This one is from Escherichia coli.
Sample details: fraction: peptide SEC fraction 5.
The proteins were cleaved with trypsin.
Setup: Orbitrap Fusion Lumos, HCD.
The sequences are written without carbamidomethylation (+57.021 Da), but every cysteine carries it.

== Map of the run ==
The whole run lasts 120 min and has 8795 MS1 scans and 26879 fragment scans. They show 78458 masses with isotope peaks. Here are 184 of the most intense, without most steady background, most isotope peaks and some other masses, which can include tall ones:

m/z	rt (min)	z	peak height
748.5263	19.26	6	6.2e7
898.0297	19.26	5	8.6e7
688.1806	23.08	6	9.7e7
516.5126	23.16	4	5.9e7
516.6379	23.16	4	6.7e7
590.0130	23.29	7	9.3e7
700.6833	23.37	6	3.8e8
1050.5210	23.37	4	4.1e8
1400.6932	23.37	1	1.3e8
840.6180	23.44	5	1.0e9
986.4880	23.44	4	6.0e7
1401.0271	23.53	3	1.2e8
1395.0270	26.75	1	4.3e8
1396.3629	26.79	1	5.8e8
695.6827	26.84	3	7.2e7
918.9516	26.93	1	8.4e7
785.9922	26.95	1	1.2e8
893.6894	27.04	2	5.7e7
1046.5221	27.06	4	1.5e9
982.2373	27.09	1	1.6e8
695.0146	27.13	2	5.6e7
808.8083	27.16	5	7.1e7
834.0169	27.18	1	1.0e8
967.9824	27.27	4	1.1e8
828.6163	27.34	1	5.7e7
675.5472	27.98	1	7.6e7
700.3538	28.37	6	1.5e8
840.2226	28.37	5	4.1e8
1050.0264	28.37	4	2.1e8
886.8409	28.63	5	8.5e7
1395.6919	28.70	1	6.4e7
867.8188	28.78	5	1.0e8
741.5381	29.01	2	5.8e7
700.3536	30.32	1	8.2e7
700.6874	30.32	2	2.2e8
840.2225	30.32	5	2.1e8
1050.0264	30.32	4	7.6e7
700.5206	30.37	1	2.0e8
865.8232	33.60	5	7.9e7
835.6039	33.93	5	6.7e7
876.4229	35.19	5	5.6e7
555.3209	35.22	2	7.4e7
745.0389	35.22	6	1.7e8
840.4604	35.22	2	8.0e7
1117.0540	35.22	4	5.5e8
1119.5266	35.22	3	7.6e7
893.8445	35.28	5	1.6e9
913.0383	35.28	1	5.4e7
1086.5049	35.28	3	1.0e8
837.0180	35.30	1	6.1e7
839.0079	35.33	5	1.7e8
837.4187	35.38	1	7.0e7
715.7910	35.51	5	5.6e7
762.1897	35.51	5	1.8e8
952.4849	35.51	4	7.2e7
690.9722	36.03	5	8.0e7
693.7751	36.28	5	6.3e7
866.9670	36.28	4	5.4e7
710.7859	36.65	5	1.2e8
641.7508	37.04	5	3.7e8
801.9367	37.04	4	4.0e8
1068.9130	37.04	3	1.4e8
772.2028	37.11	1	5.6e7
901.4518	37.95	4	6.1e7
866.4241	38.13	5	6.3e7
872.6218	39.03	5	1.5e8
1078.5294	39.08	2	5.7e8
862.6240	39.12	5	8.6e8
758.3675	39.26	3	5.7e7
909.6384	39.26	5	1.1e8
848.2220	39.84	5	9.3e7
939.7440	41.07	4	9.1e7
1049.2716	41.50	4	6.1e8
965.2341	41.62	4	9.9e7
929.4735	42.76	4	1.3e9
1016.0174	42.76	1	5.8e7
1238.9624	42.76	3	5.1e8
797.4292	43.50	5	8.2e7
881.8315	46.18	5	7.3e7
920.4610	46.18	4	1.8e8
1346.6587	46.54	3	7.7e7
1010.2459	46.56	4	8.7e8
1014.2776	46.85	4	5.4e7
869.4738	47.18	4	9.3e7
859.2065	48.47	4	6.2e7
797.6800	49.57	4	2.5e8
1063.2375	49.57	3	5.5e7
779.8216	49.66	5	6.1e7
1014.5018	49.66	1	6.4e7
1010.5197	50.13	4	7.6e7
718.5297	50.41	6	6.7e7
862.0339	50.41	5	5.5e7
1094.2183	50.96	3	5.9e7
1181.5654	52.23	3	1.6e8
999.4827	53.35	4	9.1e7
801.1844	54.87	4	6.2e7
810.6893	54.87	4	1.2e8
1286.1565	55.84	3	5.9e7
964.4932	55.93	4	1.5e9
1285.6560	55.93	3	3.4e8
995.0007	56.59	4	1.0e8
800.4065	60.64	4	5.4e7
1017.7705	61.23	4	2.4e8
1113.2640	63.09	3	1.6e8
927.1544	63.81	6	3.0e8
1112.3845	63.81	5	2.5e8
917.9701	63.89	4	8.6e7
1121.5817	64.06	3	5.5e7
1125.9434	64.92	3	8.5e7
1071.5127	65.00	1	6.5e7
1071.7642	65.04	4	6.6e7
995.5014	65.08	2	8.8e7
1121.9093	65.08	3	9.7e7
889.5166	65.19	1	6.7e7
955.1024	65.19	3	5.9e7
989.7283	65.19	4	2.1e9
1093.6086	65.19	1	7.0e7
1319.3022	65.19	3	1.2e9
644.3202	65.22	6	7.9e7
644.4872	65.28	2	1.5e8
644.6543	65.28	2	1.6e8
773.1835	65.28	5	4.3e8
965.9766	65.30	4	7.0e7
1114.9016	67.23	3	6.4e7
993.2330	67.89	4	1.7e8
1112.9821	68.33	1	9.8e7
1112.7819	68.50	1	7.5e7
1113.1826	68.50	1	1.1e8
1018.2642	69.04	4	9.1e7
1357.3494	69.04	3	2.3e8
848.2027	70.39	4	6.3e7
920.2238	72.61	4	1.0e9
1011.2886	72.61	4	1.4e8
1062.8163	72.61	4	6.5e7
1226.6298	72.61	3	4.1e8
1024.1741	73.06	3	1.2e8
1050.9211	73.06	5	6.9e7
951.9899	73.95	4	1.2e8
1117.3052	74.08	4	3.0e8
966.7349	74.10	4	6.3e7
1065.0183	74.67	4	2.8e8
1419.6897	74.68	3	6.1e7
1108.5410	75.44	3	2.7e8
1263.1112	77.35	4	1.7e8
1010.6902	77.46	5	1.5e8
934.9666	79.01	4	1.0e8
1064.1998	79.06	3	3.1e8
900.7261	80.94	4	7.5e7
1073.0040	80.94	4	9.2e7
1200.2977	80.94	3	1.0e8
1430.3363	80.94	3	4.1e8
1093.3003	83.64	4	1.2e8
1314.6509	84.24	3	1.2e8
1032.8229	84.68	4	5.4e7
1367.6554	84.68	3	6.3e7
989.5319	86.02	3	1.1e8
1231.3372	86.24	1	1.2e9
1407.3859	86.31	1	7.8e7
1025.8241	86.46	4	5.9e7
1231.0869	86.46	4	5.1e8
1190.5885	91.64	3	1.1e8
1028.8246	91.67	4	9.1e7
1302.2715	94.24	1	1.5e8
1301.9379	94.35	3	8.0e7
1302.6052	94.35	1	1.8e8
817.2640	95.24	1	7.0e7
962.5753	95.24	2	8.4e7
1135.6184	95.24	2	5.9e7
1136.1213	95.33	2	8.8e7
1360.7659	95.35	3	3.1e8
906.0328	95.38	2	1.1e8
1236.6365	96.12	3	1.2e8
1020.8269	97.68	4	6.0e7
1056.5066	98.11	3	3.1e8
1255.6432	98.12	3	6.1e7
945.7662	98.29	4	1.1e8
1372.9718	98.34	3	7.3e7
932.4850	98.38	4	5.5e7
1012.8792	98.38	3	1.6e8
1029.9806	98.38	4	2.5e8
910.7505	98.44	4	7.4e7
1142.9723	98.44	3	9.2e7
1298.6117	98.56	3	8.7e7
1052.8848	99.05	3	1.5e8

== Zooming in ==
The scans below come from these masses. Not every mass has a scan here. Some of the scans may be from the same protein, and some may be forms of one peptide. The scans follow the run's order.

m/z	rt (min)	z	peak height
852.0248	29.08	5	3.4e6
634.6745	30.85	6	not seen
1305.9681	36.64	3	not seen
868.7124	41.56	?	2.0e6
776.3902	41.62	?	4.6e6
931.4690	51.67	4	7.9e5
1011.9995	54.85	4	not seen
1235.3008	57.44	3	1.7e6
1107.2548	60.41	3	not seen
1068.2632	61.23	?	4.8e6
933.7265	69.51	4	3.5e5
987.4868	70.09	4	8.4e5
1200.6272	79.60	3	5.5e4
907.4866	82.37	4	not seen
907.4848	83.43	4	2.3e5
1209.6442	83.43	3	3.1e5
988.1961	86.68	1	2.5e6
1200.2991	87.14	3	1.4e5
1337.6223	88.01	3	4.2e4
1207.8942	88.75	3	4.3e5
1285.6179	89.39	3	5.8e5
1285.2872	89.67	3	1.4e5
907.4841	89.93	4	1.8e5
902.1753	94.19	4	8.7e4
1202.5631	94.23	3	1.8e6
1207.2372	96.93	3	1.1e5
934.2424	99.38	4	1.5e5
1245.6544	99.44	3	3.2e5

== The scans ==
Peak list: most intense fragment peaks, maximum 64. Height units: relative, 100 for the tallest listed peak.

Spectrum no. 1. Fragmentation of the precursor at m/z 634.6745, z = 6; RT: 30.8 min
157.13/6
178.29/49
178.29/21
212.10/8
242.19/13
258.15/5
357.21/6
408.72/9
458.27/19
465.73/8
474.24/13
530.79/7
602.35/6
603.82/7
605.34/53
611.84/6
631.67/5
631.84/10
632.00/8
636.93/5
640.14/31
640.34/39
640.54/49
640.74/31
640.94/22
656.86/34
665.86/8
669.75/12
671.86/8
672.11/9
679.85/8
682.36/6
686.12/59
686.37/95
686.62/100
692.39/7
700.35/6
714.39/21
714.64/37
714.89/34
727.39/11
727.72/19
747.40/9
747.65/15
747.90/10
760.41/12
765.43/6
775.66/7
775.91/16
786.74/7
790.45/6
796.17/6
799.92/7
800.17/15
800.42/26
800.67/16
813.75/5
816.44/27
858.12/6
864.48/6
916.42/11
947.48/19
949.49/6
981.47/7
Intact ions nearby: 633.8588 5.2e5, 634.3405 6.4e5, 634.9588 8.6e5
Shortlist:
- RSTIFPNMIGLTIAVHNGRQHVPVFVTDEMVGHK picked at isotope +2 55%
Source protein: Small ribosomal subunit protein uS19 (rpsS, P0A7U5), if the peptide is right
Assigned peaks: 700.35 y6, 916.42 y8, 679.85 y12^2+, 458.27 b4, 605.34 b5, 816.44 b7, 408.72 b7^2+, 947.48 b8, 474.24 b8^2+, 530.79 b9^2+, 465.73 b8-NH3^2+, 714.39 b13-NH3^2+, 714.89 b13-NH3^2+ M+1

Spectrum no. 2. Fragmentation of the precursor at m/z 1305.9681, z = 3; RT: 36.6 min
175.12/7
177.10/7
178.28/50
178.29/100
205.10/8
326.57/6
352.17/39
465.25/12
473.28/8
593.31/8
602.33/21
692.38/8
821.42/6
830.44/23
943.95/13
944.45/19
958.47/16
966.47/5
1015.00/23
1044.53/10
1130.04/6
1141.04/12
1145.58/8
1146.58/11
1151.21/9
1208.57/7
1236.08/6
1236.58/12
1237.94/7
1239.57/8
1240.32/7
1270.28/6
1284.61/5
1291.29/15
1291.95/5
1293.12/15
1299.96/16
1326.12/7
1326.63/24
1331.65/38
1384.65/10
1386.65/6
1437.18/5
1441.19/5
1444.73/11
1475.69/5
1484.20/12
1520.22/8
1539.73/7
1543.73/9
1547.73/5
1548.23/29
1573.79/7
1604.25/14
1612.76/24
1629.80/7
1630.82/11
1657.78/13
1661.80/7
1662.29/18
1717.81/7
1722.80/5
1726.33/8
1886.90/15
Shortlist:
- GFFLQVEGASIDKQDHAAN(+0.98)PCGQIGETVDLDEAVQR 50%
- GFFLQVEGASIDKQDHAANPCGQ(+0.98)IGETVDLDEAVQR 20%
- GFFLQVEGASIDKQ(+0.98)DHAANPCGQIGETVDLDEAVQR 10%
Source protein: Alkaline phosphatase (phoA, P00634)
Assigned peaks under the best match: 175.12 y1, 473.28 y4, 602.33 y5, 830.44 y7, 1044.53 y9, 1145.58 y10, 1331.65 y12, 1444.73 y13, 1629.80 y15, 1886.90 y17, 943.95 y17^2+, 1141.04 y21^2+, 1326.63 y24^2+, 1484.20 y27^2+, 1548.23 y29^2+, 1612.76 y30^2+, 1662.29 y31^2+, 1726.33 y32^2+, 205.10 b2, 352.17 b3, 465.25 b4, 593.31 b5, 692.38 b6, 821.42 b7, 1236.58 b23^2+, 1293.12 b24^2+, 1543.73 b29^2+, 1657.78 b31^2+, 1475.69 y27-NH3^2+, 1539.73 y29-NH3^2+, 1604.25 y30-NH3^2+, 1717.81 y32-NH3^2+, 1284.61 b24-NH3^2+, 177.10 a2, 1299.96 p-H2O^3+, 944.45 y17^2+ M+1, 1146.58 y10 M+1, 1630.82 y15 M+1

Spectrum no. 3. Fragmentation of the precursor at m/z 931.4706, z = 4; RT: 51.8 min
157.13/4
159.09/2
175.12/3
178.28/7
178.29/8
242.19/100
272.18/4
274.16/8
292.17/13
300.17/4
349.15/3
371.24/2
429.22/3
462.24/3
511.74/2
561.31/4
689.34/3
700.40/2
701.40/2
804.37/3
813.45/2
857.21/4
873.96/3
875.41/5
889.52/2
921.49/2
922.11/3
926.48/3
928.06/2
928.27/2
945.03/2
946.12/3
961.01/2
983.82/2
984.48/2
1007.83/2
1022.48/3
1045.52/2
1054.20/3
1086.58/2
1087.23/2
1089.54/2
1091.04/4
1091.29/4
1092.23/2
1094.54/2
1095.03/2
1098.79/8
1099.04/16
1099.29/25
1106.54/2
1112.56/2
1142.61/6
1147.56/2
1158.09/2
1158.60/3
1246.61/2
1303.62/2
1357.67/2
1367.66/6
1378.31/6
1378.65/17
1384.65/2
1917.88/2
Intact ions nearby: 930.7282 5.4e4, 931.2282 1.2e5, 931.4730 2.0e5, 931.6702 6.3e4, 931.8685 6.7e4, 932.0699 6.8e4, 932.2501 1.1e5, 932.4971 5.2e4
Shortlist:
- GYQLVSDAASLN(+0.98)SVTEANQQKPLLGLFADGNM(+15.99)PVR picked at isotope +2 45%
- GYQLVSDAASLNSVTEAN(+0.98)QQKPLLGLFADGNM(+15.99)PVR picked at isotope +2 25%
- GYQLVSDAASLNSVTEANQQKPLLGLFADGNM(+15.99)PVR picked at isotope +3 5%
- GYQLVSDAASLNSVTEANQQ(+0.98)KPLLGLFADGNM(+15.99)PVR picked at isotope +2 5%
Source protein: Alkaline phosphatase (phoA, P00634)
Assigned peaks under the best match: 175.12 y1, 371.24 y3, 689.34 y6, 804.37 y7, 875.41 y8, 1022.48 y9, 511.74 y9^2+, 1158.09 y21^2+, 1054.20 y30^3+, 1087.23 y31^3+, 349.15 b3, 462.24 b4, 561.31 b5, 813.45 y15-H2O^2+, 1094.54 b21-H2O^2+, 1095.03 b21-NH3^2+, 926.48 p-H2O^4+, 1158.60 y21^2+ M+1

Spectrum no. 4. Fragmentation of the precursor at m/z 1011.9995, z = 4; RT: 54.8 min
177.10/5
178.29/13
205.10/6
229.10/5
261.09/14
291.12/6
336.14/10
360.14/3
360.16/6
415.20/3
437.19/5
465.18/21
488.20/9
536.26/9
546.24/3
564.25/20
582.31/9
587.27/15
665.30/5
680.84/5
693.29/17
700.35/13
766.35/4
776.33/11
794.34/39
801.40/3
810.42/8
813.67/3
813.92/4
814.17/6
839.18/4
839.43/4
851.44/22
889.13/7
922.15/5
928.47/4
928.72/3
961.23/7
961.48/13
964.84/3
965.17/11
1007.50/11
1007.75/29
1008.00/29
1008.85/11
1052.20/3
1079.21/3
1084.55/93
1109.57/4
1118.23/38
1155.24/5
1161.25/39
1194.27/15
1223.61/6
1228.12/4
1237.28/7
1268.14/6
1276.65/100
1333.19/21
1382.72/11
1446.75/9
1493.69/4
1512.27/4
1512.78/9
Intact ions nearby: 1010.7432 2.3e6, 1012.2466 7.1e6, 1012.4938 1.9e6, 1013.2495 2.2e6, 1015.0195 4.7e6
Shortlist:
- GFMEVETPMMQVIPGGASARPFITHHNALDLDMYLR 99%
Source protein: Lysine--tRNA ligase, heat inducible (lysU, P0A8N6)
Assigned peaks: 582.31 y4, 810.42 y6, 1109.57 y9, 1223.61 y10, 680.84 y11^2+, 1228.12 y22^2+, 1276.65 y23^2+, 851.44 y23^3+, 1333.19 y24^2+, 889.13 y24^3+, 1382.72 y25^2+, 922.15 y25^3+, 1446.75 y26^2+, 964.84 y26^3+, 1512.27 y27^2+, 1052.20 y28^3+, 1084.55 y29^3+, 1118.23 y30^3+, 1161.25 y31^3+, 1194.27 y32^3+, 1237.28 y33^3+, 205.10 b2, 336.14 b3, 465.18 b4, 564.25 b5, 693.29 b6, 794.34 b7, 1493.69 b13, 1268.14 y23-NH3^2+, 546.24 b5-H2O, 776.33 b7-H2O, 177.10 a2, 437.19 a4, 536.26 a5, 665.30 a6, 766.35 a7, 1007.50 p-H2O^4+, 1007.75 p-NH3^4+, 229.10 int. PM, 261.09 int. ME, 360.14 int. PMM, 360.16 int. MEV, 488.20 int. PMMQ, 587.27 int. PMMQV, 700.35 int. PMMQVI, 965.17 y26^3+ M+1, 1008.00 p-NH3^4+ M+1, 1512.78 y27^2+ M+1

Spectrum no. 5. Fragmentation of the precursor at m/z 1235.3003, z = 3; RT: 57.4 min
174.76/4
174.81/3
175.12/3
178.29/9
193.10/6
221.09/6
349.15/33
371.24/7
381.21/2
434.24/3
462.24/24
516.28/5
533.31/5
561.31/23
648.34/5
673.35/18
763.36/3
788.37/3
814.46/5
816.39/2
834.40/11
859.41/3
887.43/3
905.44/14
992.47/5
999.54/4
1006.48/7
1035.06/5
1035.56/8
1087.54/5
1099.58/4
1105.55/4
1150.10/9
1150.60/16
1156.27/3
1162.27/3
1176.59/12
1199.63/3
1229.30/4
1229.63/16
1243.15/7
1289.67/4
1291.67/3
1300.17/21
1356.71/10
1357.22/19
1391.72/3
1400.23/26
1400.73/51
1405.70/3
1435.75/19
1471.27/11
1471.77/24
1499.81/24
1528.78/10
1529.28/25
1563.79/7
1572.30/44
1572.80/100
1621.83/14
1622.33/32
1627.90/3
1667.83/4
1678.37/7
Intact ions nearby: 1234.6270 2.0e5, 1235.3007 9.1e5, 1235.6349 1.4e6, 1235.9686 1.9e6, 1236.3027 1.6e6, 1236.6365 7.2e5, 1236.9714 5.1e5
Shortlist:
- GYQLVSDAASLNSVTEANQQKPLLGLFADGNMPVR 99%
Source protein: Alkaline phosphatase (phoA, P00634)
Assigned peaks: 175.12 y1, 371.24 y3, 673.35 y6, 788.37 y7, 859.41 y8, 1006.48 y9, 1176.59 y11, 1289.67 y12, 1499.81 y14, 1627.90 y15, 814.46 y15^2+, 999.54 y18^2+, 1035.06 y19^2+, 1099.58 y20^2+, 1150.10 y21^2+, 1199.63 y22^2+, 1243.15 y23^2+, 1300.17 y24^2+, 1356.71 y25^2+, 1400.23 y26^2+, 1435.75 y27^2+, 1471.27 y28^2+, 1528.78 y29^2+, 1572.30 y30^2+, 1621.83 y31^2+, 1678.37 y32^2+, 221.09 b2, 349.15 b3, 462.24 b4, 561.31 b5, 648.34 b6, 763.36 b7, 834.40 b8, 905.44 b9, 992.47 b10, 1105.55 b11, 1405.70 b14, 1291.67 y24-NH3^2+, 1391.72 y26-NH3^2+, 1563.79 y30-NH3^2+, 816.39 b8-H2O, 887.43 b9-H2O, 1087.54 b11-H2O, 193.10 a2, 434.24 a4, 533.31 a5, 1229.30 p-H2O^3+, 1229.63 p-NH3^3+, 1035.56 y19^2+ M+1, 1150.60 y21^2+ M+1, 1357.22 y25^2+ M+1, 1400.73 y26^2+ M+1, 1471.77 y28^2+ M+1, 1529.28 y29^2+ M+1, 1572.80 y30^2+ M+1, 1622.33 y31^2+ M+1

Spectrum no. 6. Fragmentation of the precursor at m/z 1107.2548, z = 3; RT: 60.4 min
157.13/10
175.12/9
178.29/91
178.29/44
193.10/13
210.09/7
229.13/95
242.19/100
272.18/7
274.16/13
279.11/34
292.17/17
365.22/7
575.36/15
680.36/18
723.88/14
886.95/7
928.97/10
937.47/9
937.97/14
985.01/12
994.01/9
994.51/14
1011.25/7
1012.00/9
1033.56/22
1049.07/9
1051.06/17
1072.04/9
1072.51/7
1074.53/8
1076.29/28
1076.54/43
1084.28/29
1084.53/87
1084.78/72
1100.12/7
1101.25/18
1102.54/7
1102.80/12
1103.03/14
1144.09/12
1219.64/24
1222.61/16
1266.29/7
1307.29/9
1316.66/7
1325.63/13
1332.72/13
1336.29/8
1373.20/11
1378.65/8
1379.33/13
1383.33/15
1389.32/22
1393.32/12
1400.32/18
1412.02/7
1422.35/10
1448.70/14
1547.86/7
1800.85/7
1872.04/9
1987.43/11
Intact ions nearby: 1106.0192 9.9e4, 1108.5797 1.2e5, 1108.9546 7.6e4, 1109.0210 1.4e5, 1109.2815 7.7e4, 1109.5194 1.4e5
Shortlist:
- YLHTLHTMGPAPEPNLTILWSEELPIAFK picked at isotope +1 85%
Source protein: PFL-like enzyme TdcE (tdcE, P42632)
Assigned peaks: 365.22 y3, 575.36 y5, 1033.56 y9, 1219.64 y10, 1332.72 y11, 1049.07 y18^2+, 1222.61 b11, 1448.70 b13, 886.95 b16^2+, 937.47 b17^2+, 994.01 b18^2+, 985.01 b18-H2O^2+, 1101.25 p-NH3^3+, 937.97 b17^2+ M+1, 994.51 b18^2+ M+1

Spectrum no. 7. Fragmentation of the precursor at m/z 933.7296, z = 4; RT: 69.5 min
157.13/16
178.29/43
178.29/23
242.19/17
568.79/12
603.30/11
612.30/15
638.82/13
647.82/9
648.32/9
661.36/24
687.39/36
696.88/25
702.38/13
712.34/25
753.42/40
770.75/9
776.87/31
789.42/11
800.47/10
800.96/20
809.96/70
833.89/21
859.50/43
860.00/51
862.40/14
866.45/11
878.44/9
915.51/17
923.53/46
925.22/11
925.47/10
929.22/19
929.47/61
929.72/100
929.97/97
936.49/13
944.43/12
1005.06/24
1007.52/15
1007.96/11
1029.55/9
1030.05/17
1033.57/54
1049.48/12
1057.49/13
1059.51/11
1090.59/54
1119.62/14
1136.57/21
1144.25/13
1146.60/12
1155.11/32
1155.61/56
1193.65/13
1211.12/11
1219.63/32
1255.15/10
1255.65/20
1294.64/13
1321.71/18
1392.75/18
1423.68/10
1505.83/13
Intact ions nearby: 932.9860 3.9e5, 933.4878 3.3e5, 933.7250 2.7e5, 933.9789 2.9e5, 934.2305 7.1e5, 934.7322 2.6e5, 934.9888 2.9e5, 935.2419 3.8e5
Shortlist:
- TPDKLFSFAESAEENGYQVIIAGAGGAAHLPGMIAAK 99%
Source protein: N5-carboxyaminoimidazole ribonucleotide mutase (purE, P0AG19)
Assigned peaks: 687.39 y7, 800.47 y8, 1193.65 y13, 1321.71 y15, 661.36 y15^2+, 1392.75 y16, 696.88 y16^2+, 1505.83 y17, 753.42 y17^2+, 809.96 y18^2+, 859.50 y19^2+, 923.53 y20^2+, 1005.06 y21^2+, 1033.57 y22^2+, 1090.59 y23^2+, 1155.11 y24^2+, 1219.63 y25^2+, 1255.15 y26^2+, 702.38 b6, 789.42 b7, 936.49 b8, 1007.52 b9, 1136.57 b10, 568.79 b10^2+, 612.30 b11^2+, 1294.64 b12, 647.82 b12^2+, 1423.68 b13, 712.34 b13^2+, 776.87 b14^2+, 833.89 b15^2+, 862.40 b16^2+, 1007.96 b18^2+, 1057.49 b19^2+, 1146.60 y24-NH3^2+, 1211.12 y25-NH3^2+, 603.30 b11-H2O^2+, 638.82 b12-H2O^2+, 929.22 p-H2O^4+, 929.47 p-NH3^4+, 242.19 int. KL, 648.32 b12^2+ M+1, 860.00 y19^2+ M+1, 929.72 p-NH3^4+ M+1, 929.97 p-NH3^4+ M+2, 1155.61 y24^2+ M+1, 1255.65 y26^2+ M+1

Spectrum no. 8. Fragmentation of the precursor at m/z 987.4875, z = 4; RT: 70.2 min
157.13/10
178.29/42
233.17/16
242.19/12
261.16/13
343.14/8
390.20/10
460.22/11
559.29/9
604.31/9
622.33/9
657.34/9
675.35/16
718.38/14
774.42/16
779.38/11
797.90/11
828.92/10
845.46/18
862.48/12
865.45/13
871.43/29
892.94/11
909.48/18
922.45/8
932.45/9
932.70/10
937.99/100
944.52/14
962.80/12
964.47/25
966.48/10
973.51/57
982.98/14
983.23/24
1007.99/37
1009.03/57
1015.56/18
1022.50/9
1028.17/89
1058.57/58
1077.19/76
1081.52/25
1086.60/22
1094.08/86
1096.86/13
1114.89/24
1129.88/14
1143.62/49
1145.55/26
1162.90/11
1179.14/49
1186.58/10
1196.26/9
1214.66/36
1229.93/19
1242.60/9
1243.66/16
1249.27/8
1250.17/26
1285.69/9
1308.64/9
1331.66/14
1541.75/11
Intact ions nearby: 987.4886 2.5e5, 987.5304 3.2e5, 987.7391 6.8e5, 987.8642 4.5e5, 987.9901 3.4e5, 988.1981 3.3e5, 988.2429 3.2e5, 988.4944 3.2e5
Shortlist:
- LFESQLFPVCASDEHGEALFNLAQPHFPLLNYSR 90%
- VTCVVVDISKDDPEVQFSWFVDDVEVHTAQTQPR picked at isotope +1 5%
Source protein: HTH-type transcriptional regulator YjiE (yjiE, P39376)
Assigned peaks under the best match: 862.48 y7, 1243.66 y10, 622.33 y10^2+, 1094.08 y19^2+, 962.80 y25^3+, 1541.75 y27^2+, 1028.17 y27^3+, 1077.19 y28^3+, 1114.89 y29^3+, 1186.58 y31^3+, 922.45 y32^4+, 261.16 b2, 390.20 b3, 718.38 b6, 865.45 b7, 845.46 y7-NH3, 233.17 a2, 982.98 p-H2O^4+, 983.23 p-NH3^4+

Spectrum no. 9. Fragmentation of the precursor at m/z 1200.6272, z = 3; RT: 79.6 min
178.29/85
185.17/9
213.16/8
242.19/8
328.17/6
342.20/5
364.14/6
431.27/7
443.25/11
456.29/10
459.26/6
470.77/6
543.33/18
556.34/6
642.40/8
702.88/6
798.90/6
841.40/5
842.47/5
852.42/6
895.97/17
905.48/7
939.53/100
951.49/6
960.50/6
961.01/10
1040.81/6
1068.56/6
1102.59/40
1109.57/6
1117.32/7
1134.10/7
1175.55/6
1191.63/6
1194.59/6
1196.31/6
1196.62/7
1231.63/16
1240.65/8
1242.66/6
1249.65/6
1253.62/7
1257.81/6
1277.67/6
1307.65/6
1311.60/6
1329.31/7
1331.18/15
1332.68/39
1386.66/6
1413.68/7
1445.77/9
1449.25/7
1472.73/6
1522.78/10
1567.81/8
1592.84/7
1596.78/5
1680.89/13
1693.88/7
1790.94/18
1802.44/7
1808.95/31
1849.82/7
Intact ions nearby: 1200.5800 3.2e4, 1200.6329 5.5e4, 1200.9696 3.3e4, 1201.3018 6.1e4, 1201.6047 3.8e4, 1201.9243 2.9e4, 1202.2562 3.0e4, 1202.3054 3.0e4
Shortlist:
- IVTEIFDEVAEAHLIQ(+0.98)PTFITEYPAEVSPLAR 98%
Source protein: Lysine--tRNA ligase, heat inducible (lysU, P0A8N6)
Assigned peaks: 456.29 y4, 543.33 y5, 642.40 y6, 842.47 y8, 939.53 y9, 1102.59 y10, 1231.63 y11, 1332.68 y12, 1445.77 y13, 1592.84 y14, 1693.88 y15, 1790.94 y16, 895.97 y16^2+, 960.50 y17^2+, 1277.67 y23^2+, 1449.25 y26^2+, 1522.78 y27^2+, 213.16 b2, 443.25 b4, 556.34 b5, 1567.81 b14, 1680.89 b15, 905.48 b16^2+, 1249.65 b22^2+, 1331.18 b23^2+, 951.49 y17-H2O^2+, 1240.65 b22-H2O^2+, 185.17 a2, 459.26 int. PTFI, 961.01 y17^2+ M+1

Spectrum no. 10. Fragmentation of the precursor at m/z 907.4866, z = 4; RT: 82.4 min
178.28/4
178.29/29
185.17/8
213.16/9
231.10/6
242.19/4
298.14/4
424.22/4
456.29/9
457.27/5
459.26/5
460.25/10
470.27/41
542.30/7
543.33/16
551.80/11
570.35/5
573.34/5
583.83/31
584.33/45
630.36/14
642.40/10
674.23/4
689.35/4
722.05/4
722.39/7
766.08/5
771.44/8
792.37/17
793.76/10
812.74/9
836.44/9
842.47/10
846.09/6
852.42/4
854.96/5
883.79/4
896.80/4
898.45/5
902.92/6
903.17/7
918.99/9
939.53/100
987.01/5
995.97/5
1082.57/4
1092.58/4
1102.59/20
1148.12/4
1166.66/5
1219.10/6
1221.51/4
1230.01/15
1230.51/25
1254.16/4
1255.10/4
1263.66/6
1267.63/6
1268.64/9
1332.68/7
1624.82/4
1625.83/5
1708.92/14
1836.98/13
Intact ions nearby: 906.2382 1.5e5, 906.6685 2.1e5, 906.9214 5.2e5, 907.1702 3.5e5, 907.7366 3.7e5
Shortlist: unknown

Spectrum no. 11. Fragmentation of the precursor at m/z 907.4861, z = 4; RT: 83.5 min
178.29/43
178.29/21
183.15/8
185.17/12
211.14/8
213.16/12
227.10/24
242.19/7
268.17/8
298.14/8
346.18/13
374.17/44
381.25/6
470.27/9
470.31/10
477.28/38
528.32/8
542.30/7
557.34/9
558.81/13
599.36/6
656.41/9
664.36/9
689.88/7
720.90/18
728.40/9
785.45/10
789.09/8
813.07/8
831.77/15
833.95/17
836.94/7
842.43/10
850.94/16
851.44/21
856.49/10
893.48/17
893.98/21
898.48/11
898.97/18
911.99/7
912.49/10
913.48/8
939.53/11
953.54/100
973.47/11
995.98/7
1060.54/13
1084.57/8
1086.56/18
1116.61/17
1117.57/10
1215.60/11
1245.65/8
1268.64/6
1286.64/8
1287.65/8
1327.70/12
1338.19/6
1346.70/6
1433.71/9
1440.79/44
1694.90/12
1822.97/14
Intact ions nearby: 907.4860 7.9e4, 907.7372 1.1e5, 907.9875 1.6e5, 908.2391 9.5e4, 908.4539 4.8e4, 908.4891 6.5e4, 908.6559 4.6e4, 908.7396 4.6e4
Shortlist: none found

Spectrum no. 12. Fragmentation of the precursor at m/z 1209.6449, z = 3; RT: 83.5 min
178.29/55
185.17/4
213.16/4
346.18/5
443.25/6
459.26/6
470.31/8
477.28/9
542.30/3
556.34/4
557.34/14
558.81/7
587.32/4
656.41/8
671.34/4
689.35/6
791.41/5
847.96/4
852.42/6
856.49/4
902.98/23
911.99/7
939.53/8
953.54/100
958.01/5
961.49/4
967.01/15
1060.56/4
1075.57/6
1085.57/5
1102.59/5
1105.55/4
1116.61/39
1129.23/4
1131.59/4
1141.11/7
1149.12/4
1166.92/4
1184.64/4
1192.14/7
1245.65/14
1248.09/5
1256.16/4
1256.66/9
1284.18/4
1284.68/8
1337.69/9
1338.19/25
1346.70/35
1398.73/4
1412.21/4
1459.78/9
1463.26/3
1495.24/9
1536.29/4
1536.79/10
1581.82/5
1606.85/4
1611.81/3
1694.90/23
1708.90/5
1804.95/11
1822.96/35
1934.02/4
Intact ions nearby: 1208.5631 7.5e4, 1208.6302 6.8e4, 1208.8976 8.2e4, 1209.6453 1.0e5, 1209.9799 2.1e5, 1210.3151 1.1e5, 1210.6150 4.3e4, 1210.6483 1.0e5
Shortlist: unknown

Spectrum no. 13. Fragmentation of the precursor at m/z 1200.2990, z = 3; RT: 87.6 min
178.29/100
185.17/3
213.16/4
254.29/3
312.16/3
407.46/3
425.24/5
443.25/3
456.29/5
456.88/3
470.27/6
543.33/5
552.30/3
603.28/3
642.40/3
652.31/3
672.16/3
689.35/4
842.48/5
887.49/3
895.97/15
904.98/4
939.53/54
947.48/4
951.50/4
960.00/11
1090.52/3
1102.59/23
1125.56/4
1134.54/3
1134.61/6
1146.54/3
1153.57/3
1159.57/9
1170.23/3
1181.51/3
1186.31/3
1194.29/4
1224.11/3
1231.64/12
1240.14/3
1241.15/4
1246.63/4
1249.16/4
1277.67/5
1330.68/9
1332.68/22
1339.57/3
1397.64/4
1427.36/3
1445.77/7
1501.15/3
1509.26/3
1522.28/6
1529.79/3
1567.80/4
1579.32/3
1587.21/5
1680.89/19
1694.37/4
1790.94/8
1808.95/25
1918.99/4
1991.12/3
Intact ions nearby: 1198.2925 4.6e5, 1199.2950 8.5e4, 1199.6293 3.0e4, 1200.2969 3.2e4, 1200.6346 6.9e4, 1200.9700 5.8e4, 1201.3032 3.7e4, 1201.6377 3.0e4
Relative to scan 9, the neutral mass is about 0.98 Da lighter. Shared peaks include that scan's y8, y9, y10, y11, y12, y13, y16 and y16^2+. Moved by the same mass, divided by the ion's charge: scan 9's b16^2+ to 904.98, b22^2+ to 1249.16, b23^2+ to 1330.68, y17^2+ to 960.00, y27^2+ to 1522.28.
Shortlist:
- IVTEIFDEVAEAHLIQPTFITEYPAEVSPLAR 99%
Source protein: Lysine--tRNA ligase, heat inducible (lysU, P0A8N6)
Assigned peaks: 456.29 y4, 543.33 y5, 642.40 y6, 842.48 y8, 939.53 y9, 470.27 y9^2+, 1102.59 y10, 1231.64 y11, 1332.68 y12, 1445.77 y13, 1790.94 y16, 895.97 y16^2+, 1918.99 y17, 960.00 y17^2+, 1522.28 y27^2+, 213.16 b2, 443.25 b4, 947.48 b8, 1246.63 b11, 1567.80 b14, 1680.89 b15, 1808.95 b16, 904.98 b16^2+, 1249.16 b22^2+, 1330.68 b23^2+, 425.24 b4-H2O, 1240.14 b22-H2O^2+, 185.17 a2, 1194.29 p-H2O^3+, 689.35 int. PTFITE

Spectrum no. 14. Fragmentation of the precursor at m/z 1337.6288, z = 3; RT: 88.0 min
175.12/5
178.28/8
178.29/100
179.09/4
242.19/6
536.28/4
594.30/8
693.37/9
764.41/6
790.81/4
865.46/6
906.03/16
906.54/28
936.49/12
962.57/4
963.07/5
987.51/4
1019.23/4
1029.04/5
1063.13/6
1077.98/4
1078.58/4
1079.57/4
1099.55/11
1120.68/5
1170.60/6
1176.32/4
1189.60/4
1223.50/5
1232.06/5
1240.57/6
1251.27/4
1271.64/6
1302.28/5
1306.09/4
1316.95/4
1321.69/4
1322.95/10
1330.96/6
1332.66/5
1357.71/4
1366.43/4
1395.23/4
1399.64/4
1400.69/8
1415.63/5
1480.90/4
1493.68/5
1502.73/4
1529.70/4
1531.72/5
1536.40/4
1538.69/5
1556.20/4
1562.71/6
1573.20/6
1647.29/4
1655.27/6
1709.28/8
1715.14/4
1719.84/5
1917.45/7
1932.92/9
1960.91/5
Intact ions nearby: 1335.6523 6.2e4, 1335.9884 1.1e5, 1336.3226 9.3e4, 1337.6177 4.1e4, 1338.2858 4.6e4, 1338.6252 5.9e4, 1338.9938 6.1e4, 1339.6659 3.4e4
Shortlist:
- LDDTSSEFNTQRVECLELDNLMETAYATAVSANFR 90%
Source protein: Succinate dehydrogenase flavoprotein subunit (sdhA, P0AC43)
Assigned peaks: 175.12 y1, 594.30 y5, 693.37 y6, 764.41 y7, 865.46 y8, 936.49 y9, 1099.55 y10, 1170.60 y11, 1271.64 y12, 1400.69 y13, 1531.72 y14, 1493.68 b13, 1240.57 b21^2+, 1306.09 b22^2+, 1709.28 b30^2+, 1232.06 b21-NH3^2+

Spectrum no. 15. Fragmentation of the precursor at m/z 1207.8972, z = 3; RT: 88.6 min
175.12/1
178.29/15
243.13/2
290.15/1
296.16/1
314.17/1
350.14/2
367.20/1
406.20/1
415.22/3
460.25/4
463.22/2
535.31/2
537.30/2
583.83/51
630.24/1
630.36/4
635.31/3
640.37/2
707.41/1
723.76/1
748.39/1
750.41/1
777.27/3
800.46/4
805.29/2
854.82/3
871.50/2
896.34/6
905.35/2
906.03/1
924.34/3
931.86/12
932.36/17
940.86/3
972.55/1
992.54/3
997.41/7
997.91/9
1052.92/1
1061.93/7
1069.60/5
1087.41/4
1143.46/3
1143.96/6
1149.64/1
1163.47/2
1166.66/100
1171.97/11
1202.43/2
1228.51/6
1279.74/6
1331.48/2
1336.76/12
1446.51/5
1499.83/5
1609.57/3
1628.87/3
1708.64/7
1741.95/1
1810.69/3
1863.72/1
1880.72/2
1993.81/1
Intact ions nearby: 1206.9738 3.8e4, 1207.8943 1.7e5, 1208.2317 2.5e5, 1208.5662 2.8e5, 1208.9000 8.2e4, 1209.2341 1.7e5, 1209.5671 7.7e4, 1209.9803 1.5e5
Shortlist:
- AAGDDEAM(+15.99)FYDEDYVTALEYGLPPTAGLGIGIDR 99%
Source protein: Lysine--tRNA ligase, heat inducible (lysU, P0A8N6)
Assigned peaks: 175.12 y1, 290.15 y2, 460.25 y4, 630.36 y6, 800.46 y8, 871.50 y9, 972.55 y10, 1069.60 y11, 535.31 y11^2+, 1166.66 y12, 583.83 y12^2+, 1279.74 y13, 640.37 y13^2+, 1336.76 y14, 1499.83 y15, 750.41 y15^2+, 1628.87 y16, 1741.95 y17, 630.24 b7, 777.27 b8, 924.34 b9, 1087.41 b10, 1202.43 b11, 1331.48 b12, 1446.51 b13, 1609.57 b14, 1708.64 b15, 1880.72 b17, 1993.81 b18, 1149.64 y12-NH3, 243.13 int. LE, 296.16 int. PPT, 314.17 int. ALE, 350.14 int. EYG, 367.20 int. PPTA, 406.20 int. LEY, 415.22 int. TALE, 463.22 int. LEYG, 537.30 int. PPTAGL

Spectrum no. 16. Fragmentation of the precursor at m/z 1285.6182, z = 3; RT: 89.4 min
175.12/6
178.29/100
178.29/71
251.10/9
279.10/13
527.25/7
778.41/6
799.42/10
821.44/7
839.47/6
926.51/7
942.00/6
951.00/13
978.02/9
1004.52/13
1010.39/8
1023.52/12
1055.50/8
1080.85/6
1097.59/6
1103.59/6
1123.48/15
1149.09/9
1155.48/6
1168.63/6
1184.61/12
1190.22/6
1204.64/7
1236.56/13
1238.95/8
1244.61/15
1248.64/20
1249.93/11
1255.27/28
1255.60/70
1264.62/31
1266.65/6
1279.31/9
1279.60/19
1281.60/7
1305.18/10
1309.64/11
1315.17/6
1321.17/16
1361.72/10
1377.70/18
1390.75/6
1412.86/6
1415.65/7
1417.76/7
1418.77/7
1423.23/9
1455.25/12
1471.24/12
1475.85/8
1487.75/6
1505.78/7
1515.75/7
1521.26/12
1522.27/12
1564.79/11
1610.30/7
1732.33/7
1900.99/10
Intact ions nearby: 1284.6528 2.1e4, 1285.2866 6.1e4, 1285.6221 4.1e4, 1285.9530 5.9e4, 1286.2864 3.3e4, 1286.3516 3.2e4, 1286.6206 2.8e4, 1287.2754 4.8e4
Shortlist:
- THYPAIDGLINAGAQCIQADFSTNDGVMAFADEVLK picked at isotope +2 60%
Source protein: Dihydromonapterin reductase (folM, P0AFS4), if the peptide is right
Assigned peaks: 821.44 y7, 1023.52 y9, 1266.65 b12, 1055.50 b20^2+, 1415.65 b27^2+, 1248.64 b12-H2O

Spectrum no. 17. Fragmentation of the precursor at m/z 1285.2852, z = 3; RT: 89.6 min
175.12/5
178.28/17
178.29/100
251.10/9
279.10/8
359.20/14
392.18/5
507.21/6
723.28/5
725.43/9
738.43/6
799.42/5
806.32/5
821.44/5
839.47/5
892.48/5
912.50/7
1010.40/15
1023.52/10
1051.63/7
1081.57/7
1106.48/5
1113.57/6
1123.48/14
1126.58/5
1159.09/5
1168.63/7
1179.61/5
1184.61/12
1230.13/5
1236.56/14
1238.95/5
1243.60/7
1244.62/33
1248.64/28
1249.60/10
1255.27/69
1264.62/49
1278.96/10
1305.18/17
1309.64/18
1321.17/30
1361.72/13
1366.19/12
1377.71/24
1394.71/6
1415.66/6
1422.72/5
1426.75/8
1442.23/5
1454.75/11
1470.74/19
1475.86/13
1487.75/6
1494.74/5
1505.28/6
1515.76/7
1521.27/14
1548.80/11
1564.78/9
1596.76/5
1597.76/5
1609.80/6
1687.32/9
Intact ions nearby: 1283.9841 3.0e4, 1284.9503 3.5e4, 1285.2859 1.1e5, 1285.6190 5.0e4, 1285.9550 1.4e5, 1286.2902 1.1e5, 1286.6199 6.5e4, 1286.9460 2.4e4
Shortlist:
- THYPAIDGLINAGAQCIQADFSTNDGVMAFADEVLK picked at isotope +1 60%
Source protein: Dihydromonapterin reductase (folM, P0AFS4), if the peptide is right
Assigned peaks: 821.44 y7, 892.48 y8, 1023.52 y9, 1179.61 y11, 1596.76 y15, 1081.57 b10, 1394.71 b14, 1415.66 b27^2+, 1248.64 b12-H2O, 1597.76 y15 M+1

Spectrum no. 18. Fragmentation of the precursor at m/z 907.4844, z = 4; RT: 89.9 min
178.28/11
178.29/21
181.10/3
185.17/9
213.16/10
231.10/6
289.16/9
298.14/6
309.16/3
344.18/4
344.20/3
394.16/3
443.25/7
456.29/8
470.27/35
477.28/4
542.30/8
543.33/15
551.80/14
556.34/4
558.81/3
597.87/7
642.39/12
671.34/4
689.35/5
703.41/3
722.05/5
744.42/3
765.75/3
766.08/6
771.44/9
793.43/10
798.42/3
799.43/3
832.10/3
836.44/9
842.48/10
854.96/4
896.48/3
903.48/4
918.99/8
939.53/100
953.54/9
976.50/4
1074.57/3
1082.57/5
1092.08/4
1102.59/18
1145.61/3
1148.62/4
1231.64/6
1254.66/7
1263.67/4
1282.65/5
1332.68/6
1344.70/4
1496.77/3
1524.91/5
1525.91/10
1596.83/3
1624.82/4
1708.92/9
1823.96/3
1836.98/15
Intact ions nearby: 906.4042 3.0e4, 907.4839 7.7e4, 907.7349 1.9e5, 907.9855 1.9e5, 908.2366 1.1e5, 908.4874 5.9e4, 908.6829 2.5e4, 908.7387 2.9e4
Shortlist: no confident match

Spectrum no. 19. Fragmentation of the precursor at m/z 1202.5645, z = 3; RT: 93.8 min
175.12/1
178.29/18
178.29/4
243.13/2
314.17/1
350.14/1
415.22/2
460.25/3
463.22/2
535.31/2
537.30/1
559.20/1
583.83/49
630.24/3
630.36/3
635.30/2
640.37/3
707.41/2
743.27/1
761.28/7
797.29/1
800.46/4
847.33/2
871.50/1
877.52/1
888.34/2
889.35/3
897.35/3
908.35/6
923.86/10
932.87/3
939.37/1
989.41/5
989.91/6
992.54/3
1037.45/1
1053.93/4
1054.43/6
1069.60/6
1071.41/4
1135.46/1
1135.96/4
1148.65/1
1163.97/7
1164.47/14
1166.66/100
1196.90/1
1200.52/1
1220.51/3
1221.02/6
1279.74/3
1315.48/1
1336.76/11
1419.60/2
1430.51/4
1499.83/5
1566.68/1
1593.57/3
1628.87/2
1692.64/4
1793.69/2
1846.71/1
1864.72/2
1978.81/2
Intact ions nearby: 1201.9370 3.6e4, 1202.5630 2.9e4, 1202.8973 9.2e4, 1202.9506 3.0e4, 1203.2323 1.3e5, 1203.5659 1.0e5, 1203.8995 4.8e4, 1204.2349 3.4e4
Relative to scan 15, this peptide measures about 16.00 Da lighter. The peaks in common include that scan's y11^2+, y12, y12^2+, y13, y13^2+, y14, y15 and y16. Moved by the same mass: that scan's b8 to 761.28, b9 to 908.35, b10 to 1071.41, b12 to 1315.48, b13 to 1430.51.
Shortlist:
- AAGDDEAMFYDEDYVTALEYGLPPTAGLGIGIDR 99%
Source protein: Lysine--tRNA ligase, heat inducible (lysU, P0A8N6)
Assigned peaks: 175.12 y1, 460.25 y4, 630.36 y6, 800.46 y8, 871.50 y9, 1069.60 y11, 535.31 y11^2+, 1166.66 y12, 583.83 y12^2+, 1279.74 y13, 640.37 y13^2+, 1336.76 y14, 1499.83 y15, 1628.87 y16, 559.20 b6, 630.24 b7, 761.28 b8, 908.35 b9, 1071.41 b10, 1315.48 b12, 1430.51 b13, 1593.57 b14, 1692.64 b15, 1793.69 b16, 1864.72 b17, 1148.65 y12-H2O, 743.27 b8-H2O, 1846.71 b17-H2O, 1196.90 p-NH3^3+, 243.13 int. LE, 314.17 int. ALE, 350.14 int. EYG, 415.22 int. TALE, 463.22 int. LEYG, 537.30 int. PPTAGL

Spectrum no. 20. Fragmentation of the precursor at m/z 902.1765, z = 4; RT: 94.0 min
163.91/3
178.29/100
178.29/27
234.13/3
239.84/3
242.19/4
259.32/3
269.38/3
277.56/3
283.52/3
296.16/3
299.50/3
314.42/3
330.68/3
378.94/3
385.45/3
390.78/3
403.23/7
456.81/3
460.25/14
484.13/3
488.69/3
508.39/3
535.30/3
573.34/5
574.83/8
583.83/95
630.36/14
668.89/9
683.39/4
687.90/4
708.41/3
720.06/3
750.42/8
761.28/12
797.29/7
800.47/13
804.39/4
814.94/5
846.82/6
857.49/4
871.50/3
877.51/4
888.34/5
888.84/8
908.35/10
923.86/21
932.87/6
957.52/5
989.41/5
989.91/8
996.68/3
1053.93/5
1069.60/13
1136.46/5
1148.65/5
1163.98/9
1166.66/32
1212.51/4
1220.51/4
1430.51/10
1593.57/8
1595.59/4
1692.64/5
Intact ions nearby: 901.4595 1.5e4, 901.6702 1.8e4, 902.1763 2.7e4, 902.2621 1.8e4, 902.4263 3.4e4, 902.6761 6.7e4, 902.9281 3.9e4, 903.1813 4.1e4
Same neutral mass as scan 19, at another charge and at about the same time. Recurring here: scan 19's y4, y6, y8, y9, y11, y11^2+, y12 and y12^2+.
Shortlist:
- AAGDDEAMFYDEDYVTALEYGLPPTAGLGIGIDR 90%
Source protein: Lysine--tRNA ligase, heat inducible (lysU, P0A8N6)
Assigned peaks: 403.23 y3, 460.25 y4, 573.34 y5, 630.36 y6, 800.47 y8, 871.50 y9, 1069.60 y11, 535.30 y11^2+, 1166.66 y12, 583.83 y12^2+, 668.89 y14^2+, 750.42 y15^2+, 814.94 y16^2+, 957.52 y19^2+, 761.28 b8, 908.35 b9, 1430.51 b13, 1593.57 b14, 1692.64 b15, 1148.65 y12-H2O, 574.83 y12-H2O^2+, 296.16 int. PPT

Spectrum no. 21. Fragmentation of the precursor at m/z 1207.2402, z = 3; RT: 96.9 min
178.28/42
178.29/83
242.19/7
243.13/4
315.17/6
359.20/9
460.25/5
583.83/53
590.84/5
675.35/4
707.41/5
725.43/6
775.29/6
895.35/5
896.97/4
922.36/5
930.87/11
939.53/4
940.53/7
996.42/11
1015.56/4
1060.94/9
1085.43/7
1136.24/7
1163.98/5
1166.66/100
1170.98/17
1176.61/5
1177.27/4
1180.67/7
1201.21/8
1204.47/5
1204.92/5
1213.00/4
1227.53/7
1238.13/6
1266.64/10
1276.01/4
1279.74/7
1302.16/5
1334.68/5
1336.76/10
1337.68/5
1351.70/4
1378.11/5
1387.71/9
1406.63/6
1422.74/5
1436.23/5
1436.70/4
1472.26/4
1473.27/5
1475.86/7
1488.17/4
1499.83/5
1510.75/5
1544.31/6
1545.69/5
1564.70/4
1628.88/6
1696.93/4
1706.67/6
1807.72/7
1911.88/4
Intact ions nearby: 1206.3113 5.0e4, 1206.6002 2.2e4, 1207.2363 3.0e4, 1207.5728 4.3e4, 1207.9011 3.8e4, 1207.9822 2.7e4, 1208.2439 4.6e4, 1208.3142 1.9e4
Shortlist: unknown

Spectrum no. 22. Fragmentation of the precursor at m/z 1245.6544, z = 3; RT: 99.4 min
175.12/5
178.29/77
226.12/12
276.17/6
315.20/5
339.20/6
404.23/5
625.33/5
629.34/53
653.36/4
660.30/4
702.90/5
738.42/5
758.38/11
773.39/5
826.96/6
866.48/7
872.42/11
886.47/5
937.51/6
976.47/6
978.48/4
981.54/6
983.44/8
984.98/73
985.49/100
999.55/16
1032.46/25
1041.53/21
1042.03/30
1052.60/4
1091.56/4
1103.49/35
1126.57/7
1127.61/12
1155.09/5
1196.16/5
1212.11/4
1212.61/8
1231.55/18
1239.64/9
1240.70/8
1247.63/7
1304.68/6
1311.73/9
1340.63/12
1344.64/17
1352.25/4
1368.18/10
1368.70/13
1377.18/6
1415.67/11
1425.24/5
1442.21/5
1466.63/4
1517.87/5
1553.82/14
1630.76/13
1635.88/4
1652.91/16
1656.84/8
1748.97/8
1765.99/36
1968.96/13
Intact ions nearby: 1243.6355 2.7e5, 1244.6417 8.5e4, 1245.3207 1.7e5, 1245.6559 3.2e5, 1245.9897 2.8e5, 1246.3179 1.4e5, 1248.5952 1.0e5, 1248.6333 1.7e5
Shortlist:
- FTPQGEILLQLANQVLPQISQALQACNEPQQTR picked at isotope +1 99%
Source protein: HTH-type transcriptional regulator MetR (metR, P0A9G0)
Assigned peaks: 175.12 y1, 276.17 y2, 404.23 y3, 629.34 y5, 758.38 y6, 872.42 y7, 1032.46 y8, 1103.49 y9, 1231.55 y10, 1344.64 y11, 1415.67 y12, 1630.76 y14, 1968.96 y17, 984.98 y17^2+, 1041.53 y18^2+, 1155.09 y20^2+, 1212.11 y21^2+, 1247.63 y22^2+, 660.30 b6, 773.39 b7, 886.47 b8, 999.55 b9, 1127.61 b10, 1240.70 b11, 1311.73 b12, 1652.91 b15, 1765.99 b16, 976.47 y17-NH3^2+, 981.54 b9-H2O, 1635.88 b15-NH3, 1748.97 b16-NH3, 1239.64 p-NH3^3+, 226.12 int. PQ, 339.20 int. LPQ, 625.33 int. PQISQA, 985.49 y17^2+ M+1, 1042.03 y18^2+ M+1, 1212.61 y21^2+ M+1

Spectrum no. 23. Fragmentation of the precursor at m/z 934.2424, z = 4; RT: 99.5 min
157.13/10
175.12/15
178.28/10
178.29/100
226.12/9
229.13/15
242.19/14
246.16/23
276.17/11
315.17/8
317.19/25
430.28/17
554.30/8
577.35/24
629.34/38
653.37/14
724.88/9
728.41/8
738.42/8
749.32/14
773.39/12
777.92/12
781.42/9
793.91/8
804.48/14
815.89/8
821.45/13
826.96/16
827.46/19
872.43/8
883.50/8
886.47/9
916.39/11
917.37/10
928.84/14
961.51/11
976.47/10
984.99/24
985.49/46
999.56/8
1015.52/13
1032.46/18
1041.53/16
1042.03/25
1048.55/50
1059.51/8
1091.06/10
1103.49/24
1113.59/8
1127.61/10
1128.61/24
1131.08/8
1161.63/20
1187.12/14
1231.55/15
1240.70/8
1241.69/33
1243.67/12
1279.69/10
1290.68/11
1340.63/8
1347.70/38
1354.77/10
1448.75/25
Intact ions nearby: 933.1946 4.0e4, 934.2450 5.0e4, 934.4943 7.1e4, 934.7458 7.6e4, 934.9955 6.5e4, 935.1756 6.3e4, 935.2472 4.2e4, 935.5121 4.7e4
Shortlist:
- FTPQGEILLQLANQVLPQISQALQACNEPQQTR 99%
Source protein: HTH-type transcriptional regulator MetR (metR, P0A9G0)
Assigned peaks: 175.12 y1, 276.17 y2, 629.34 y5, 315.17 y5^2+, 872.43 y7, 1032.46 y8, 1103.49 y9, 1231.55 y10, 815.89 y14^2+, 984.99 y17^2+, 1041.53 y18^2+, 1091.06 y19^2+, 773.39 b7, 886.47 b8, 999.56 b9, 1127.61 b10, 1240.70 b11, 976.47 y17-NH3^2+, 554.30 int. PQISQ, 985.49 y17^2+ M+1, 1042.03 y18^2+ M+1
Probable co-eluting peptide: LKDMALEDVLIITGELDENLFLAAR (3+), giving 242.19 b2, 246.16 y2, 317.19 y3, 430.28 y4, 577.35 y5, 804.48 y7, 1015.52 b9, 1048.55 y9, 1128.61 b10, 1161.63 y10, 1241.69 b11, 1290.68 y11, 1347.70 y12, 1354.77 b12, 1448.75 y13

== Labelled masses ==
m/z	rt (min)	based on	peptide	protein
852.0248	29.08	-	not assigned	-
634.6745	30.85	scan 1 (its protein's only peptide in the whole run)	RSTIFPNMIGLTIAVHNGRQHVPVFVTDEMVGHK picked at isotope +2 (uncertain)	rpsS, if the peptide is right (rests on one peptide)
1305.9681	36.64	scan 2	GFFLQVEGASIDKQDHAAN(+0.98)PCGQIGETVDLDEAVQR (site uncertain)	phoA
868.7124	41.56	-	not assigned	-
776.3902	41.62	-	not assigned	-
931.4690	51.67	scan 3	GYQLVSDAASLN(+0.98)SVTEANQQKPLLGLFADGNM(+15.99)PVR picked at isotope +2 (uncertain)	phoA
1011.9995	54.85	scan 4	GFMEVETPMMQVIPGGASARPFITHHNALDLDMYLR	lysU
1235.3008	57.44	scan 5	GYQLVSDAASLNSVTEANQQKPLLGLFADGNMPVR	phoA
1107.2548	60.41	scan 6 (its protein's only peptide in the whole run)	YLHTLHTMGPAPEPNLTILWSEELPIAFK picked at isotope +1	tdcE (rests on one peptide)
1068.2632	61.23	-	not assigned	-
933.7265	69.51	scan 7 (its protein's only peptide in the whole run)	TPDKLFSFAESAEENGYQVIIAGAGGAAHLPGMIAAK	purE (rests on one peptide)
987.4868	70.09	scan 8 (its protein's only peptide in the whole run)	LFESQLFPVCASDEHGEALFNLAQPHFPLLNYSR	yjiE (rests on one peptide)
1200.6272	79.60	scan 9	IVTEIFDEVAEAHLIQ(+0.98)PTFITEYPAEVSPLAR	lysU
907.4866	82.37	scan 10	not assigned	-
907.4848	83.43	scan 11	not assigned	-
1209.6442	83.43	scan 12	not assigned	-
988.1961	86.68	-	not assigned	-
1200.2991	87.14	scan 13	IVTEIFDEVAEAHLIQPTFITEYPAEVSPLAR	lysU
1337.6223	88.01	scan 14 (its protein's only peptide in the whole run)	LDDTSSEFNTQRVECLELDNLMETAYATAVSANFR	sdhA (rests on one peptide)
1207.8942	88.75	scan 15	AAGDDEAM(+15.99)FYDEDYVTALEYGLPPTAGLGIGIDR	lysU
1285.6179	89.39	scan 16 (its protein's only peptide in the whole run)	THYPAIDGLINAGAQCIQADFSTNDGVMAFADEVLK picked at isotope +2 (uncertain)	folM, if the peptide is right (rests on one peptide)
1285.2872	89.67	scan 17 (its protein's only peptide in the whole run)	THYPAIDGLINAGAQCIQADFSTNDGVMAFADEVLK picked at isotope +1 (uncertain)	folM, if the peptide is right (rests on one peptide)
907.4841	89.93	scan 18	not assigned	-
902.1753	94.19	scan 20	AAGDDEAMFYDEDYVTALEYGLPPTAGLGIGIDR	lysU
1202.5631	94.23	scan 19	AAGDDEAMFYDEDYVTALEYGLPPTAGLGIGIDR	lysU
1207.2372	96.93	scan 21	not assigned	-
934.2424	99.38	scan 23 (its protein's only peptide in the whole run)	FTPQGEILLQLANQVLPQISQALQACNEPQQTR	metR (rests on one peptide)
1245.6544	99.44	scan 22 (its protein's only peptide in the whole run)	FTPQGEILLQLANQVLPQISQALQACNEPQQTR picked at isotope +1	metR (rests on one peptide)

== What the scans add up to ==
- Scans 2, 3 and 5: 2 peptides of Alkaline phosphatase (phoA, P00634). These scans cover residues 255-289 and 338-373 of its 471 residues.
- Scans 4, 9, 13, 15, 19 and 20: 3 peptides of Lysine--tRNA ligase, heat inducible (lysU, P0A8N6). These scans cover residues 202-237, 371-402 and 448-481 of its 505 residues.